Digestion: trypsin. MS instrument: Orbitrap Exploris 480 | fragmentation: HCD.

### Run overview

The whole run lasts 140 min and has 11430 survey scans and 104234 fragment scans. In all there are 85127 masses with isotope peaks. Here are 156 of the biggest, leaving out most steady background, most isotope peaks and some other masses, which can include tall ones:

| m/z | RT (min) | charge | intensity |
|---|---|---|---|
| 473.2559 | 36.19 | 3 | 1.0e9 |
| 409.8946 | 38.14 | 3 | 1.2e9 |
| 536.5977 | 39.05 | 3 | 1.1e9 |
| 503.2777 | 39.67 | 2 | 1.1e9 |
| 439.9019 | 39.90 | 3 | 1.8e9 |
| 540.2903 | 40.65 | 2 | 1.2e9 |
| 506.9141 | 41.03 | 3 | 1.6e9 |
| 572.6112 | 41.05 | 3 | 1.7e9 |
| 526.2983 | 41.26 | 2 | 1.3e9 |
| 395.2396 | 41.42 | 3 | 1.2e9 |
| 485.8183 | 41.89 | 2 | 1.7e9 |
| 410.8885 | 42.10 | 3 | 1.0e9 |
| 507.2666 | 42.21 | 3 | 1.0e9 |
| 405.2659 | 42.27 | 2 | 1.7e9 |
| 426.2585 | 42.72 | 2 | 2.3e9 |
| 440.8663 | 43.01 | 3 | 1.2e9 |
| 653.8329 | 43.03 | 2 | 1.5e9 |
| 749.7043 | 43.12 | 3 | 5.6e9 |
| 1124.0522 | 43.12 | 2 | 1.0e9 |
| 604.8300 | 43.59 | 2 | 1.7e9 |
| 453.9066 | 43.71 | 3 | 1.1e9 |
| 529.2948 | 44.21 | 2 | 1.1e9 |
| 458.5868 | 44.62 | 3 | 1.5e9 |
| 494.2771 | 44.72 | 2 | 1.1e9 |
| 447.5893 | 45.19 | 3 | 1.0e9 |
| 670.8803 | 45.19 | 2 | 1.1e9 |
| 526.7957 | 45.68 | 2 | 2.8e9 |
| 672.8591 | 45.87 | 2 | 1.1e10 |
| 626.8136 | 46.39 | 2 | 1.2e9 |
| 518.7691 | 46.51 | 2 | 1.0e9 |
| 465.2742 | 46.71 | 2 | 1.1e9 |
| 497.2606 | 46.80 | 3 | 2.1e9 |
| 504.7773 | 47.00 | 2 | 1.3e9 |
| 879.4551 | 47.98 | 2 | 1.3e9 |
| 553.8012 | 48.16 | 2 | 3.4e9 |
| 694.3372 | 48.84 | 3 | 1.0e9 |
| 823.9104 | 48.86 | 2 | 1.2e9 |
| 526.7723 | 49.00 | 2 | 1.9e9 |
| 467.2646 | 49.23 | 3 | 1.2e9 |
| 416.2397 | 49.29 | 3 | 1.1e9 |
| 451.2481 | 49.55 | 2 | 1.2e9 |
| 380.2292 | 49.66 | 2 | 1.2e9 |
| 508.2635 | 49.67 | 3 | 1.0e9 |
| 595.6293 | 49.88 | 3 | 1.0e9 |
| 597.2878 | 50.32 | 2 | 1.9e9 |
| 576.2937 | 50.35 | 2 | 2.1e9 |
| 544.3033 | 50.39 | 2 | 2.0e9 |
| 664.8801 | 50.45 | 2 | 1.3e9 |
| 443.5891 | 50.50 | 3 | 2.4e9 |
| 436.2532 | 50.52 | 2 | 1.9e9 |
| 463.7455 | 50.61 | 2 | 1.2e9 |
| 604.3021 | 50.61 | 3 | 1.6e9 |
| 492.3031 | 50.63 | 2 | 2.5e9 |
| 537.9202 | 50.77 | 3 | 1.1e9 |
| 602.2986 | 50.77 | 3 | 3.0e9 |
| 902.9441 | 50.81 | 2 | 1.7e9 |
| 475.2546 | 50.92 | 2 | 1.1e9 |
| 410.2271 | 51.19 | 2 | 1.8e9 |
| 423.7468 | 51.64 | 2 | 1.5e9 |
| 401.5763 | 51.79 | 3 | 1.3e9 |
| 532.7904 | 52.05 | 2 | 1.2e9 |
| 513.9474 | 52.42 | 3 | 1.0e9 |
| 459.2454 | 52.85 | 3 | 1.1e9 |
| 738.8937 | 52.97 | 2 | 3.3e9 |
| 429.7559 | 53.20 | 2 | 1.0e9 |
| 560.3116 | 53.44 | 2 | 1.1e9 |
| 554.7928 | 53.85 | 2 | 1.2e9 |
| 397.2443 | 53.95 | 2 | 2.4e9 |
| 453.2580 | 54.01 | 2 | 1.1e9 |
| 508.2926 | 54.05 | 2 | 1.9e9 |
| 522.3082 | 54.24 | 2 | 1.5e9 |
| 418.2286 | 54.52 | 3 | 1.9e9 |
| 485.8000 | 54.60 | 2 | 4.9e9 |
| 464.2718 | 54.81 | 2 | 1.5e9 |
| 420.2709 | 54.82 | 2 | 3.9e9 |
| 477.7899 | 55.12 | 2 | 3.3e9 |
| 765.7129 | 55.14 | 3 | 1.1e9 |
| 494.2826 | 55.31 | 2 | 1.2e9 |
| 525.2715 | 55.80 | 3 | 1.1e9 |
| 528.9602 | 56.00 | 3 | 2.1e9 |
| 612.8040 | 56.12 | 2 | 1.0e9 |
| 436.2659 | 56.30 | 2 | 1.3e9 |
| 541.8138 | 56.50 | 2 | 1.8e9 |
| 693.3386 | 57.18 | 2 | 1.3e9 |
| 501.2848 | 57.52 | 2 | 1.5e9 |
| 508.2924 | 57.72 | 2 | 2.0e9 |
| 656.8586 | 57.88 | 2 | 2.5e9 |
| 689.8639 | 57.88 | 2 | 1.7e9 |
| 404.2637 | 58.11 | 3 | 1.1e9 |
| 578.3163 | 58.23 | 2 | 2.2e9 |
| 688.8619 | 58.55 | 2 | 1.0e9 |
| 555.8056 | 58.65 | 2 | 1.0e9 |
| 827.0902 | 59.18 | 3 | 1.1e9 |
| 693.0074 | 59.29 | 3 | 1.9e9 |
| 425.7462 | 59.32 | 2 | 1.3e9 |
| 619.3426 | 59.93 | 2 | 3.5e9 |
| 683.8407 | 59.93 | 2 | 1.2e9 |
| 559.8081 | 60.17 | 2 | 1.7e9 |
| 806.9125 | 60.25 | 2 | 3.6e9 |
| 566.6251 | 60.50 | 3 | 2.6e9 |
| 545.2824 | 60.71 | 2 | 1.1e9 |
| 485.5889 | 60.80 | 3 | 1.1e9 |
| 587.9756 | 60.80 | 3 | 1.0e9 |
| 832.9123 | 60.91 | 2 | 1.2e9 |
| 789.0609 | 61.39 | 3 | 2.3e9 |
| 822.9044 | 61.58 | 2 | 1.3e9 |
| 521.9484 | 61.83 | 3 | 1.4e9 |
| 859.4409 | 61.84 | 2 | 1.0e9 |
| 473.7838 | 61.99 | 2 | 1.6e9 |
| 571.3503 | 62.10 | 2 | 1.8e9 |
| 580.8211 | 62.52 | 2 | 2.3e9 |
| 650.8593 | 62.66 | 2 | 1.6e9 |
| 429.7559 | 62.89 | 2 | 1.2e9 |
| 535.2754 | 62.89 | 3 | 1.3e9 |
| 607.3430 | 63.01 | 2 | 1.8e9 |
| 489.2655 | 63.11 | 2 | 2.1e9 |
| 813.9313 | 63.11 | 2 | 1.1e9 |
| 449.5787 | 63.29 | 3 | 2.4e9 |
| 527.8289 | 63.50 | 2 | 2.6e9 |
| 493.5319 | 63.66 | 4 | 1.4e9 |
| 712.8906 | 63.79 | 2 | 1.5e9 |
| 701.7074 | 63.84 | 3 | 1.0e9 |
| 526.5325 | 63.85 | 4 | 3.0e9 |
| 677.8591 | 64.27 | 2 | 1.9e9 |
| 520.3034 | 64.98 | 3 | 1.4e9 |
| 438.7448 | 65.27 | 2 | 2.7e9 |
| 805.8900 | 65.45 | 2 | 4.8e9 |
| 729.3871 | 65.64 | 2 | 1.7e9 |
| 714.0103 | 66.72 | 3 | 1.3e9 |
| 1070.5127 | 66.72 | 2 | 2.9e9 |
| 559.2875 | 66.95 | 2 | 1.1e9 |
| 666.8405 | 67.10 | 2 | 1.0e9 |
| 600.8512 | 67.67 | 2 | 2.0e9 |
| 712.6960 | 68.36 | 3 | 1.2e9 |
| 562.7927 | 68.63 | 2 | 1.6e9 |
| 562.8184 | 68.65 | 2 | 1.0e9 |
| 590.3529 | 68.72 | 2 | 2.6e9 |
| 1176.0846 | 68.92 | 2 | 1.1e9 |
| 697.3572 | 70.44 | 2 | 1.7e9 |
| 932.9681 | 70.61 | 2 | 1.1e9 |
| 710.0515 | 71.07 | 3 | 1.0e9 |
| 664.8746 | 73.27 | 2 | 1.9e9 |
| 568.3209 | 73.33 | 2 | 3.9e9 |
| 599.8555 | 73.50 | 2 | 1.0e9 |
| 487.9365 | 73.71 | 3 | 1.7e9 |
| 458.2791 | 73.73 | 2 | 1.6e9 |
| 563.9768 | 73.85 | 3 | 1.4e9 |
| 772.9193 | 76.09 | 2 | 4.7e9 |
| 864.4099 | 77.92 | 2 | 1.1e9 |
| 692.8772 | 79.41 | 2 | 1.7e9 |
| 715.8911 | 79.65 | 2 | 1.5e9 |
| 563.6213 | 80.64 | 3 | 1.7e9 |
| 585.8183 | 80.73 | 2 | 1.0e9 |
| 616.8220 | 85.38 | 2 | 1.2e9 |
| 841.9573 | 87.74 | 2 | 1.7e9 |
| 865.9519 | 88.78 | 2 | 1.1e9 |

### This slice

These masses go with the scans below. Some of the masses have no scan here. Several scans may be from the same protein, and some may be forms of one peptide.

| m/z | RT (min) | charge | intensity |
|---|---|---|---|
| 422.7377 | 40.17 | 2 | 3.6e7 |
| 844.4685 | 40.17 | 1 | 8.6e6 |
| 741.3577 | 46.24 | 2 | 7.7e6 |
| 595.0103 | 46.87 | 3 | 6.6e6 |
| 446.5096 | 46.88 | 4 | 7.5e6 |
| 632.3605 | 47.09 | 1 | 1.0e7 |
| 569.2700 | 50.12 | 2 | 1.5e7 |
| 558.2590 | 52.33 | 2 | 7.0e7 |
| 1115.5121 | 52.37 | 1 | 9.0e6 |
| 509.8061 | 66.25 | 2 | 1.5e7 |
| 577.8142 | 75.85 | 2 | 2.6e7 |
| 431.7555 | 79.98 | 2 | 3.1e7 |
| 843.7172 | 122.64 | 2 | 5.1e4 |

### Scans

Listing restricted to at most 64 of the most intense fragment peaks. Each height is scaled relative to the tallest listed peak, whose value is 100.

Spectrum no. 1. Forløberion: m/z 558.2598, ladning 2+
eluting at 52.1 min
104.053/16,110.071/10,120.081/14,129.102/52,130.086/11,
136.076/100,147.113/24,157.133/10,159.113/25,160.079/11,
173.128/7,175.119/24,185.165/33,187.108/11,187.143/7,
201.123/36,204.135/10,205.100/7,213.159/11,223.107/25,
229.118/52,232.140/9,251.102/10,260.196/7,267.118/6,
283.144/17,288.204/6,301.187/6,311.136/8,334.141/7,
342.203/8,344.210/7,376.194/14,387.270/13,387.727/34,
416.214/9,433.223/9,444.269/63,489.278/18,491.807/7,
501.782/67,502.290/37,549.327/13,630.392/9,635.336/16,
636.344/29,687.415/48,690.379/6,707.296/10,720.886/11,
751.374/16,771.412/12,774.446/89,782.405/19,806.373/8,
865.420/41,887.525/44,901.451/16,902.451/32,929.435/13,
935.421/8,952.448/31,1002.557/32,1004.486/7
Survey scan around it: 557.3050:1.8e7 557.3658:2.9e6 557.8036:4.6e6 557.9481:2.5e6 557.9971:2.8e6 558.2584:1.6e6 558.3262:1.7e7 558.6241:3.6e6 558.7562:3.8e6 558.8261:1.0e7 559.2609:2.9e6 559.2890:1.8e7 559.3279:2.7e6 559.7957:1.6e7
Candidate: YSNDFLNSR
ID confidence: 0.99
Alternative assignments: none
From: Porin family protein (DWX27_02435, A0A3E4KNG1, Bacteroides intestinalis)
Matched peaks: 136.076 immonium Y | 865.420 y7+ | 952.448 y8+ | 636.344 y5+ | 223.107 a2+ | 175.119 y1+ | 489.278 y4+ | 751.374 y6+ | 376.194 y3+ | 120.081 immonium F | 251.102 b2+ | 935.421 y8-NH3+

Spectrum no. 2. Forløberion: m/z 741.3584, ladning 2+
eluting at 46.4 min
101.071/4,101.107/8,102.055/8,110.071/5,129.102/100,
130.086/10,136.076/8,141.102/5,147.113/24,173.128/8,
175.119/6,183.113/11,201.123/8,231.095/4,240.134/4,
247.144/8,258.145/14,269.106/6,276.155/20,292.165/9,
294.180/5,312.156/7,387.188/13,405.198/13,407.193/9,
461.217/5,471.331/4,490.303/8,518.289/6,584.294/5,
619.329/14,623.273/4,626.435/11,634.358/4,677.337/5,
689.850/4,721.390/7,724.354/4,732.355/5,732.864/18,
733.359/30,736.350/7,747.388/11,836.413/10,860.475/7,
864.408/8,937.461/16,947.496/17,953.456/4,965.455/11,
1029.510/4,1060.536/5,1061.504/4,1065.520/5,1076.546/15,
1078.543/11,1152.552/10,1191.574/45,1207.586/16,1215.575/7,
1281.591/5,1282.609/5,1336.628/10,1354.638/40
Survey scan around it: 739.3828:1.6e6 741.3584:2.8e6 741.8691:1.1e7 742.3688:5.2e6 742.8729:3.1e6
Candidate: VTESQTDSGSPVFK
ID confidence: 0.99
Alternative assignments: none
From: N-acetylmuramoyl-L-alanine amidase (DWW10_07850, A0A412YDF6, Bacteroides intestinalis)
Matched peaks: 129.102 y1-H2O+ | 147.113 y1+ | 937.461 y9+ | 183.113 b2-H2O+ | 1152.552 y11+ | 130.086 y1-NH3+ | 836.413 y8+ | 173.128 a2+ | 201.123 b2+ | 490.303 y4+ | 101.107 immonium K | 102.055 immonium E | 312.156 b3-H2O+ | 721.390 y7+ | 732.355 precursor-H2O++ | 1065.520 y10+ | 1281.591 y12+ | 294.180 y2+ | 101.071 immonium Q | 634.358 y6+

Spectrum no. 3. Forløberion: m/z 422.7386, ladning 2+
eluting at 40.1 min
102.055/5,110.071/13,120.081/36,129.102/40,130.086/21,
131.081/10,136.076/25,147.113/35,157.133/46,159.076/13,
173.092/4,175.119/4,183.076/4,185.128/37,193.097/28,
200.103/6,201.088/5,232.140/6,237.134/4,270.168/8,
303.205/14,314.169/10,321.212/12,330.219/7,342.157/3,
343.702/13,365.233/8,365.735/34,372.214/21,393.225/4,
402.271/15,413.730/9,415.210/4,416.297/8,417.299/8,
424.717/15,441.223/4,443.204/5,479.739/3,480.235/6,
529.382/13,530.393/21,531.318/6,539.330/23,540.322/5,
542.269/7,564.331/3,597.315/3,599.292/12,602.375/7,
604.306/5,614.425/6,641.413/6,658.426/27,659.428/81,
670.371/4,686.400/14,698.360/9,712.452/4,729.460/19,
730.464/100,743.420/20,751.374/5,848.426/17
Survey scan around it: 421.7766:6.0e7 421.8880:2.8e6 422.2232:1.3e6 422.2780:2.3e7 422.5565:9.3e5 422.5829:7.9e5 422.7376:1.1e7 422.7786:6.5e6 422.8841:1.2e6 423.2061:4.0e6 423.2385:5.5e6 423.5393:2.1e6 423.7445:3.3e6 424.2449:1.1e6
Candidate: TGFHVGVK
ID confidence: 0.99
Alternative assignments: none
From: Porin family protein (DWX27_02435, A0A3E4KNG1, Bacteroides intestinalis)
Matched peaks: 129.102 y1-H2O+ | 120.081 immonium F | 147.113 y1+ | 539.330 y5+ | 372.214 y7++ | 130.086 y1-NH3+ | 743.420 y7+ | 402.271 y4+ | 686.400 y6+ | 303.205 y3+ | 343.702 y6++ | 110.071 immonium H | 159.076 b2+ | 599.292 b6+ | 131.081 a2+ | 698.360 b7+ | 413.730 precursor-H2O++ | 270.168 y5++ | 542.269 b5+ | 443.204 b4+ | 415.210 a4+ | 670.371 a7+ | 393.225 int(HVGV) | 441.223 int(GFHV) | 342.157 int(GFH)

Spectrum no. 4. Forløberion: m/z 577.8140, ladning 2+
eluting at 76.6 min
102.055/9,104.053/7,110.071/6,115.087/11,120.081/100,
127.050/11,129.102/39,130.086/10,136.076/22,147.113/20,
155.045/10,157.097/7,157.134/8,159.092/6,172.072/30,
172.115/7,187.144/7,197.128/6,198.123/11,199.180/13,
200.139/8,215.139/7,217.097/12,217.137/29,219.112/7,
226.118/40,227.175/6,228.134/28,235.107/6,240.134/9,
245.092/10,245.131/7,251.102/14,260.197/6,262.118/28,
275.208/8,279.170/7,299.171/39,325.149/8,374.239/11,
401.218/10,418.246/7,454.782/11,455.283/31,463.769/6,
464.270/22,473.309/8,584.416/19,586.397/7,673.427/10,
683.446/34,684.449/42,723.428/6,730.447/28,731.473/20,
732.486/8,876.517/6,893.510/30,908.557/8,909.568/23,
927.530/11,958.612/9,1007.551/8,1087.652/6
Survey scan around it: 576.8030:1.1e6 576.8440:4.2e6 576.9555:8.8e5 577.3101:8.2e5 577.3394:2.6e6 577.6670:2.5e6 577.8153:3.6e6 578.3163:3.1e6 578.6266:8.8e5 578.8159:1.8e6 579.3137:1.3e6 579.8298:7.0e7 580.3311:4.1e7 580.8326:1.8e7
Candidate: FNYGSLVNLK
ID confidence: 0.99
Alternative assignments: none
From: Porin family protein (DWX27_02435, A0A3E4KNG1, Bacteroides intestinalis)
Matched peaks: 120.081 immonium F | 129.102 y1-H2O+ | 893.510 y8+ | 262.118 b2+ | 730.447 y7+ | 136.076 immonium Y | 147.113 y1+ | 374.239 y3+ | 245.092 b2-NH3+ | 130.086 y1-NH3+ | 673.427 y6+ | 1007.551 y9+ | 473.309 y4+ | 586.397 y5+ | 260.197 y2+

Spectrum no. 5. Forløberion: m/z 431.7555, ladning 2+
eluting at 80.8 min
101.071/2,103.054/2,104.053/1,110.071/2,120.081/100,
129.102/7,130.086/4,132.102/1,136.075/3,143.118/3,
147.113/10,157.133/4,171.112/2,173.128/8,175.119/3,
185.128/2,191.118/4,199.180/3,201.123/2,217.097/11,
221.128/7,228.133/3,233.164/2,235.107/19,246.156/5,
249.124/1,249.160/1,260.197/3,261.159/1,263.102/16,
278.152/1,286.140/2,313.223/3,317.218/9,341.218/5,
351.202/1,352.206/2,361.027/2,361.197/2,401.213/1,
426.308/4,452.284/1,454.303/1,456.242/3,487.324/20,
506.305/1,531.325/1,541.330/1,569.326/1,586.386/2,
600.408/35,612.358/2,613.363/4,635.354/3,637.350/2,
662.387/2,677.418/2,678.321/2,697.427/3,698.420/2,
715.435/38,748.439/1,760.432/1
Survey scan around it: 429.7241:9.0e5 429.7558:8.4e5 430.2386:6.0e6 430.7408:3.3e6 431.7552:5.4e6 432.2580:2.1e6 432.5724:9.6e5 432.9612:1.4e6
Candidate: FDLGLGIK
ID confidence: 0.65
Alternative assignments: FDLGLGLK (confidence 0.20)
These differ only by I and L, which have the same mass.
From: Porin family protein (DWX27_02435, A0A3E4KNG1, Bacteroides intestinalis)
Matched peaks for the first candidate: 120.081 immonium F | 715.435 y7+ | 600.408 y6+ | 487.324 y5+ | 235.107 a2+ | 263.102 b2+ | 147.113 y1+ | 317.218 y3+ | 129.102 y1-H2O+ | 341.218 int(LGLG) | 130.086 y1-NH3+ | 697.427 y7-H2O+ | 260.197 y2+ | 228.133 int(GLG) | 143.118 int(LG-CO) | 286.140 int(DLG) | 171.112 int(LG)

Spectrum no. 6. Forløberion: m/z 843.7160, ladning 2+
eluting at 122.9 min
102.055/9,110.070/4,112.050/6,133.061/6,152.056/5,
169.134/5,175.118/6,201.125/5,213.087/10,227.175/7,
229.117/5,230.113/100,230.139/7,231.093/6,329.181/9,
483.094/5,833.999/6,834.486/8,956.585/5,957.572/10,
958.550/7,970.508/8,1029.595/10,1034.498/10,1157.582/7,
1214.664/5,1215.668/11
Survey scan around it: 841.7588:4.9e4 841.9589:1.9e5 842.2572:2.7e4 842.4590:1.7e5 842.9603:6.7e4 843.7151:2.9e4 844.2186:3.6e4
Candidate: unknown

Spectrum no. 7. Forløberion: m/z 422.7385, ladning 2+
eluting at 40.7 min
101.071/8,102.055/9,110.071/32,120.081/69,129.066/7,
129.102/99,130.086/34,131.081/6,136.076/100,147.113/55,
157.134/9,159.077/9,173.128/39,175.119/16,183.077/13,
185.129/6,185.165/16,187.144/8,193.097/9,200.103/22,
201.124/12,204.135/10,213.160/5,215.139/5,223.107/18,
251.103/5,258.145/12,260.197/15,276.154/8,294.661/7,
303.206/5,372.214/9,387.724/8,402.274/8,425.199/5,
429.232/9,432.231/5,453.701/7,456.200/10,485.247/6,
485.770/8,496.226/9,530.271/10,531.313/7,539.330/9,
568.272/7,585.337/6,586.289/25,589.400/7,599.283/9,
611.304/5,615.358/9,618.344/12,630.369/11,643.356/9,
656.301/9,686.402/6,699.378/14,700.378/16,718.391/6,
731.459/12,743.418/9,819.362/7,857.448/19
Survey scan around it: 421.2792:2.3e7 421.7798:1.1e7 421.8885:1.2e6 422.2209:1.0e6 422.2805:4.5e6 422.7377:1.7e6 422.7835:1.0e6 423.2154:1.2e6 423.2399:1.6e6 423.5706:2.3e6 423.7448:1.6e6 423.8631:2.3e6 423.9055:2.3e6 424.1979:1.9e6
The same precursor as scan 3. Shared peaks include scan 3's b6+, y1+, y3+, y4+, y5+, y6+, y7+ and y7++.
Candidate: TGFHVGVK
ID confidence: 0.99
Alternative assignments: none
From: Porin family protein (DWX27_02435, A0A3E4KNG1, Bacteroides intestinalis)
Matched peaks: 129.102 y1-H2O+ | 120.081 immonium F | 147.113 y1+ | 130.086 y1-NH3+ | 110.071 immonium H | 539.330 y5+ | 159.077 b2+ | 599.283 b6+ | 743.418 y7+ | 372.214 y7++ | 402.274 y4+ | 131.081 a2+ | 686.402 y6+ | 303.206 y3+ | 425.199 b4-H2O+

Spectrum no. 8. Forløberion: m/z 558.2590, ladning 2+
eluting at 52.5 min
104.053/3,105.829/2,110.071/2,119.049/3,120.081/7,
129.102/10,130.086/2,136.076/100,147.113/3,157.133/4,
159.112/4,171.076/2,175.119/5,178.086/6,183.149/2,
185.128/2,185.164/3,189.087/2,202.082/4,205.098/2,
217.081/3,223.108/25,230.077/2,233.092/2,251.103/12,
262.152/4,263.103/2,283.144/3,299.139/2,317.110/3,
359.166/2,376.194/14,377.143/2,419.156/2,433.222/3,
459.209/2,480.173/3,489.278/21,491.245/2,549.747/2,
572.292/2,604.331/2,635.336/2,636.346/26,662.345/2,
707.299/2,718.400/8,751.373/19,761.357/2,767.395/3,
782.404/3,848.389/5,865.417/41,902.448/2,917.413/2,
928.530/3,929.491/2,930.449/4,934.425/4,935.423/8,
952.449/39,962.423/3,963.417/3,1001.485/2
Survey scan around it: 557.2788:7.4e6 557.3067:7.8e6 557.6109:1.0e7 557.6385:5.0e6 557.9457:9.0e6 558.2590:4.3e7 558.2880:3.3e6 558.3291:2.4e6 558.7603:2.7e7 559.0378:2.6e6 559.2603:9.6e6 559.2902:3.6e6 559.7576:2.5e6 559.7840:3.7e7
Same precursor as scan 1 and at about the same time. The peaks in common include scan 1's b2+, y1+, y3+, y4+, y5+, y6+, y7+ and y8+.
Candidate: YSNDFLNSR
ID confidence: 0.99
Alternative assignments: none
From: Porin family protein (DWX27_02435, A0A3E4KNG1, Bacteroides intestinalis)
Matched peaks: 136.076 immonium Y | 865.417 y7+ | 952.449 y8+ | 636.346 y5+ | 223.108 a2+ | 489.278 y4+ | 751.373 y6+ | 376.194 y3+ | 251.103 b2+ | 935.423 y8-NH3+ | 120.081 immonium F | 848.389 y7-NH3+ | 175.119 y1+ | 262.152 y2+ | 202.082 int(SN) | 317.110 int(SND) | 480.173 b4+ | 233.092 b2-H2O+ | 377.143 int(NDF) | 230.077 int(ND) | 359.166 y3-NH3+ | 263.103 int(DF) | 549.747 precursor-NH3++

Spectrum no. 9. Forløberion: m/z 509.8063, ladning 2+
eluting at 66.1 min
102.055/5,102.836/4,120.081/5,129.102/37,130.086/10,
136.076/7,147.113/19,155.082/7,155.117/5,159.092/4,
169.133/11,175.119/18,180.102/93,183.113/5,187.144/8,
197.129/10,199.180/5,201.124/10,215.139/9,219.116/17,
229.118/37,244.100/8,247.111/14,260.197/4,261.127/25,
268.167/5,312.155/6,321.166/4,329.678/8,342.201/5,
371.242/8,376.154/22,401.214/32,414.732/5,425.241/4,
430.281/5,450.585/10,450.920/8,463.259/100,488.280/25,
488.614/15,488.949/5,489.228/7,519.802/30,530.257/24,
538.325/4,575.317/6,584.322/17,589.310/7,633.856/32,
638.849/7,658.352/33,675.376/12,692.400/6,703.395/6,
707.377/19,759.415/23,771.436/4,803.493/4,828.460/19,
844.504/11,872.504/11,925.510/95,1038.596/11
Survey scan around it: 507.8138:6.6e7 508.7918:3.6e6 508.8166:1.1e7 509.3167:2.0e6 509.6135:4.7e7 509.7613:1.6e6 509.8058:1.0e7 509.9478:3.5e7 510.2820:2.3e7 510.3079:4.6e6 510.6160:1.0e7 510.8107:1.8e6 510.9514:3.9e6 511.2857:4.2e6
Candidate: RFDLGLGIK
ID confidence: 0.40
Alternative assignments: RFDLGLGLK (confidence 0.15)
These differ only by I and L, which have the same mass.
From: Porin family protein (DWX27_02435, A0A3E4KNG1, Bacteroides intestinalis), if the peptide is right
Matched peaks for the first candidate: 129.102 y1-H2O+ | 759.415 b7+ | 147.113 y1+ | 844.504 a8+ | 872.504 b8+ | 130.086 y1-NH3+ | 589.310 b5+ | 120.081 immonium F | 260.197 y2+
Probable second peptide in the scan: IM(ox)VELPGIKEPER (3+), giving 175.119 y1+ | 261.127 b2+ | 401.214 y3+ | 530.257 y4+ | 658.352 y5+ | 771.436 y6+ | 828.460 y7+ | 925.510 y8+ | 1038.596 y9+

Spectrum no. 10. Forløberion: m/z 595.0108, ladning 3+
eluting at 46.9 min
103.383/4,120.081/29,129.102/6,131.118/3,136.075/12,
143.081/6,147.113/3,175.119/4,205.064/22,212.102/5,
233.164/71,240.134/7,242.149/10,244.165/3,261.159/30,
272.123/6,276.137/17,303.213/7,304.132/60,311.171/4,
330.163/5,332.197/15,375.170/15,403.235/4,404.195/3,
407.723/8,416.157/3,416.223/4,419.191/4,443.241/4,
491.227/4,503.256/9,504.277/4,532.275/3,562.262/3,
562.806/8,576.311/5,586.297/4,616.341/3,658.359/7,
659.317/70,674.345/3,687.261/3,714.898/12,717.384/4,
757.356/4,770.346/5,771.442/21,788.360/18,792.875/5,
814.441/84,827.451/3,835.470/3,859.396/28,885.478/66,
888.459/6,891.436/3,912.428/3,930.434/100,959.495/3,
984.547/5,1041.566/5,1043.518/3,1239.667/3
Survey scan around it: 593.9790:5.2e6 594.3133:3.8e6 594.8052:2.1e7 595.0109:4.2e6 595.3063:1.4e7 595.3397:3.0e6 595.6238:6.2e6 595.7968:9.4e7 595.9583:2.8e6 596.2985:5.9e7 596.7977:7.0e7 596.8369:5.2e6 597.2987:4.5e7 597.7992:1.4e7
Candidate: IQILTSSRPIAANDKR
ID confidence: 0.80
Alternative assignments: IQILTSSRPLAANDKR (confidence 0.10)
These differ only by I and L, which have the same mass.
From: N-acetylmuramoyl-L-alanine amidase (DWW10_07850, A0A412YDF6, Bacteroides intestinalis)
Matched peaks for the first candidate: 771.442 y14++ | 714.898 y13++ | 242.149 b2+ | 658.359 y12++ | 303.213 y2+ | 175.119 y1+ | 586.297 y5-NH3+ | 835.470 y15++
Probable second peptide in the scan: FIAAEPASC(cam)PK (2+), giving 147.113 y1+ | 244.165 y2+ | 261.159 b2+ | 332.197 b3+ | 403.235 b4+ | 404.195 y3+ | 491.227 y4+ | 532.275 b5+ | 562.262 y5+ | 659.317 y6+ | 788.360 y7+ | 859.396 y8+ | 930.434 y9+ | 1043.518 y10+

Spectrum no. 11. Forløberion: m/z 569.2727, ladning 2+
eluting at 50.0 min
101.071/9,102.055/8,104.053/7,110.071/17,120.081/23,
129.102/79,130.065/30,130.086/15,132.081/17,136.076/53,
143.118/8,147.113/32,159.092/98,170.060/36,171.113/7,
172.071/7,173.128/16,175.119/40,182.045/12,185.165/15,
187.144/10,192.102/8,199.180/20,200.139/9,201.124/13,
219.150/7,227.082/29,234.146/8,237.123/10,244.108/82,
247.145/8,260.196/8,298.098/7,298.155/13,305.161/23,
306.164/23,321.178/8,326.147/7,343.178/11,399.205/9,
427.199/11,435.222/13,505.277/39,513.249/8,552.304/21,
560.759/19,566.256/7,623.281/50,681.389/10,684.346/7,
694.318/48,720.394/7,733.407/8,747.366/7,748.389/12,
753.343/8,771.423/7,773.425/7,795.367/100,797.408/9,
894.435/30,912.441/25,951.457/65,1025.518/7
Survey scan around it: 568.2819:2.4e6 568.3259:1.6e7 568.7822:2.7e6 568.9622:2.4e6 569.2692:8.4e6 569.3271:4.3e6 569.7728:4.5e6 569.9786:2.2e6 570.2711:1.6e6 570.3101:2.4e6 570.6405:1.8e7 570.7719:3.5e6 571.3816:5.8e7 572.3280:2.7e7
Candidate: WGVTAGMNSSK
ID confidence: 0.99
Alternative assignments: none
From: Porin family protein (DWX27_02435, A0A3E4KNG1, Bacteroides intestinalis)
Matched peaks: 795.367 y8+ | 159.092 immonium W | 244.108 b2+ | 129.102 y1-H2O+ | 951.457 y10+ | 623.281 y6+ | 694.318 y7+ | 147.113 y1+ | 894.435 y9+ | 560.759 precursor-NH3++ | 173.128 int(VT-CO) | 130.086 y1-NH3+ | 435.222 y4+ | 201.124 int(VT) | 343.178 b3+ | 234.146 y2+ | 321.178 y3+ | 104.053 immonium M | 566.256 y5+

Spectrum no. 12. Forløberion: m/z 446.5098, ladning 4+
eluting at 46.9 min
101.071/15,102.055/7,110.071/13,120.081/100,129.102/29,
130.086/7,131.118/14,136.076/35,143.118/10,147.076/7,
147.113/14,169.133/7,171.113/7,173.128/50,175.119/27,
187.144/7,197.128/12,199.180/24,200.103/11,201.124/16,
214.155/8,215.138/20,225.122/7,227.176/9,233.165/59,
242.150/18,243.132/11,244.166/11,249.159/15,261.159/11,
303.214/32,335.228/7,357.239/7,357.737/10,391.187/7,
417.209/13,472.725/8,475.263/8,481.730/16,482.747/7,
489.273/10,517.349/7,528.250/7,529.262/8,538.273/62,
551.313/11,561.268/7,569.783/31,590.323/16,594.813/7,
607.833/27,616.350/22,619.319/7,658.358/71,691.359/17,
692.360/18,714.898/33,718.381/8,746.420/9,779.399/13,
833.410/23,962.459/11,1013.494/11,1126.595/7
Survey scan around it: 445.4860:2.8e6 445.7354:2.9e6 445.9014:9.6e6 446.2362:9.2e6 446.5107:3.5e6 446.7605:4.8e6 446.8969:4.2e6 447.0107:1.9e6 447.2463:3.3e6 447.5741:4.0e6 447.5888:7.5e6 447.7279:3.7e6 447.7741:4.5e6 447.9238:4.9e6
Candidate: IQILTSSRPIAANDKR
ID confidence: 0.80
Alternative assignments: IQILTSSRPLAANDKR (confidence 0.10)
These differ only by I and L, which have the same mass.
From: N-acetylmuramoyl-L-alanine amidase (DWW10_07850, A0A412YDF6, Bacteroides intestinalis)
Matched peaks for the first candidate: 658.358 y12++ | 714.898 y13++ | 303.214 y2+ | 607.833 y11++ | 175.119 y1+ | 242.150 b2+ | 101.071 immonium Q | 214.155 a2+ | 225.122 b2-NH3+
Probable second peptide in the scan: FILEDQTGKER (3+), giving 261.159 b2+ | 590.323 y5+ | 718.381 y6+ | 833.410 y7+ | 962.459 y8+

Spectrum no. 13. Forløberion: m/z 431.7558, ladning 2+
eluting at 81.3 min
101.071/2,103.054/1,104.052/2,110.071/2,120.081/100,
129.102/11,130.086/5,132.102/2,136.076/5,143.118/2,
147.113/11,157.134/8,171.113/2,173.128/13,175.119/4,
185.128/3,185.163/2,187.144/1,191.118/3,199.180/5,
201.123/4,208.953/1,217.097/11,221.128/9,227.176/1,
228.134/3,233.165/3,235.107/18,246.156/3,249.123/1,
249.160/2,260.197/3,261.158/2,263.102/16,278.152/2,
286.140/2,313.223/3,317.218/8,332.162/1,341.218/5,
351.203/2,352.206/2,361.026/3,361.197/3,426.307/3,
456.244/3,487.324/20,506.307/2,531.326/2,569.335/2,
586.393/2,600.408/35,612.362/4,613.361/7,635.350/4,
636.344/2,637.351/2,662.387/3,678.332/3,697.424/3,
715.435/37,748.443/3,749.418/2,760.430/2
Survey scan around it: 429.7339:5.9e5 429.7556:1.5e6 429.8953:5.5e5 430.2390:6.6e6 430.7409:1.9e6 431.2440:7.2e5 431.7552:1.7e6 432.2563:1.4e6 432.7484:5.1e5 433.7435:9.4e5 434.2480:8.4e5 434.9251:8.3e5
Candidate: FDLGLGIK
ID confidence: 0.70
Alternative assignments: FDLGLGLK (confidence 0.20)
These differ only by I and L, which have the same mass.
From: Porin family protein (DWX27_02435, A0A3E4KNG1, Bacteroides intestinalis)
Matched peaks for the first candidate: 120.081 immonium F | 715.435 y7+ | 600.408 y6+ | 487.324 y5+ | 235.107 a2+ | 263.102 b2+ | 147.113 y1+ | 129.102 y1-H2O+ | 317.218 y3+ | 341.218 int(LGLG) | 130.086 y1-NH3+ | 260.197 y2+ | 228.134 int(GLG) | 697.424 y7-H2O+ | 143.118 int(LG-CO) | 171.113 int(LG) | 286.140 int(DLG)

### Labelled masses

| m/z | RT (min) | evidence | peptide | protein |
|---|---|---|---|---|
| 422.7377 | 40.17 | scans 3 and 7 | TGFHVGVK | Porin family protein (A0A3E4KNG1) |
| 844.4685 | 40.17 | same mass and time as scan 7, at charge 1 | TGFHVGVK | Porin family protein (A0A3E4KNG1) |
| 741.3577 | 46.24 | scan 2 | VTESQTDSGSPVFK | N-acetylmuramoyl-L-alanine amidase (A0A412YDF6) |
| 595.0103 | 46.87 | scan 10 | IQILTSSRPIAANDKR (I or L uncertain) | N-acetylmuramoyl-L-alanine amidase (A0A412YDF6) |
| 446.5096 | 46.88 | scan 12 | IQILTSSRPIAANDKR (I or L uncertain) | N-acetylmuramoyl-L-alanine amidase (A0A412YDF6) |
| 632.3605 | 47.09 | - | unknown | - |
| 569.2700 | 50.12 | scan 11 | WGVTAGMNSSK | Porin family protein (A0A3E4KNG1) |
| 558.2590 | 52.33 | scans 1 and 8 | YSNDFLNSR | Porin family protein (A0A3E4KNG1) |
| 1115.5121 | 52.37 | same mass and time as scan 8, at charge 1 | YSNDFLNSR | Porin family protein (A0A3E4KNG1) |
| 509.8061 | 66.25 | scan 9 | RFDLGLGIK (only a guess) | Porin family protein (A0A3E4KNG1), if the peptide is right |
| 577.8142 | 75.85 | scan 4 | FNYGSLVNLK | Porin family protein (A0A3E4KNG1) |
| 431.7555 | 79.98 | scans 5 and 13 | FDLGLGIK (I or L uncertain) | Porin family protein (A0A3E4KNG1) |
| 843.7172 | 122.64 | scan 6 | unknown | - |

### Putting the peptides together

- Scans 1, 3, 4, 5, 7, 8, 11 and 13: 5 peptides of Porin family protein (DWX27_02435, A0A3E4KNG1, Bacteroides intestinalis). These scans cover residues 26-53, 80-89 and 171-178 of its 219 residues. Scan 9 may belong here too.
- Scans 2, 10 and 12: 2 peptides of N-acetylmuramoyl-L-alanine amidase (DWW10_07850, A0A412YDF6, Bacteroides intestinalis). These scans cover residues 317-346 of its 414 residues.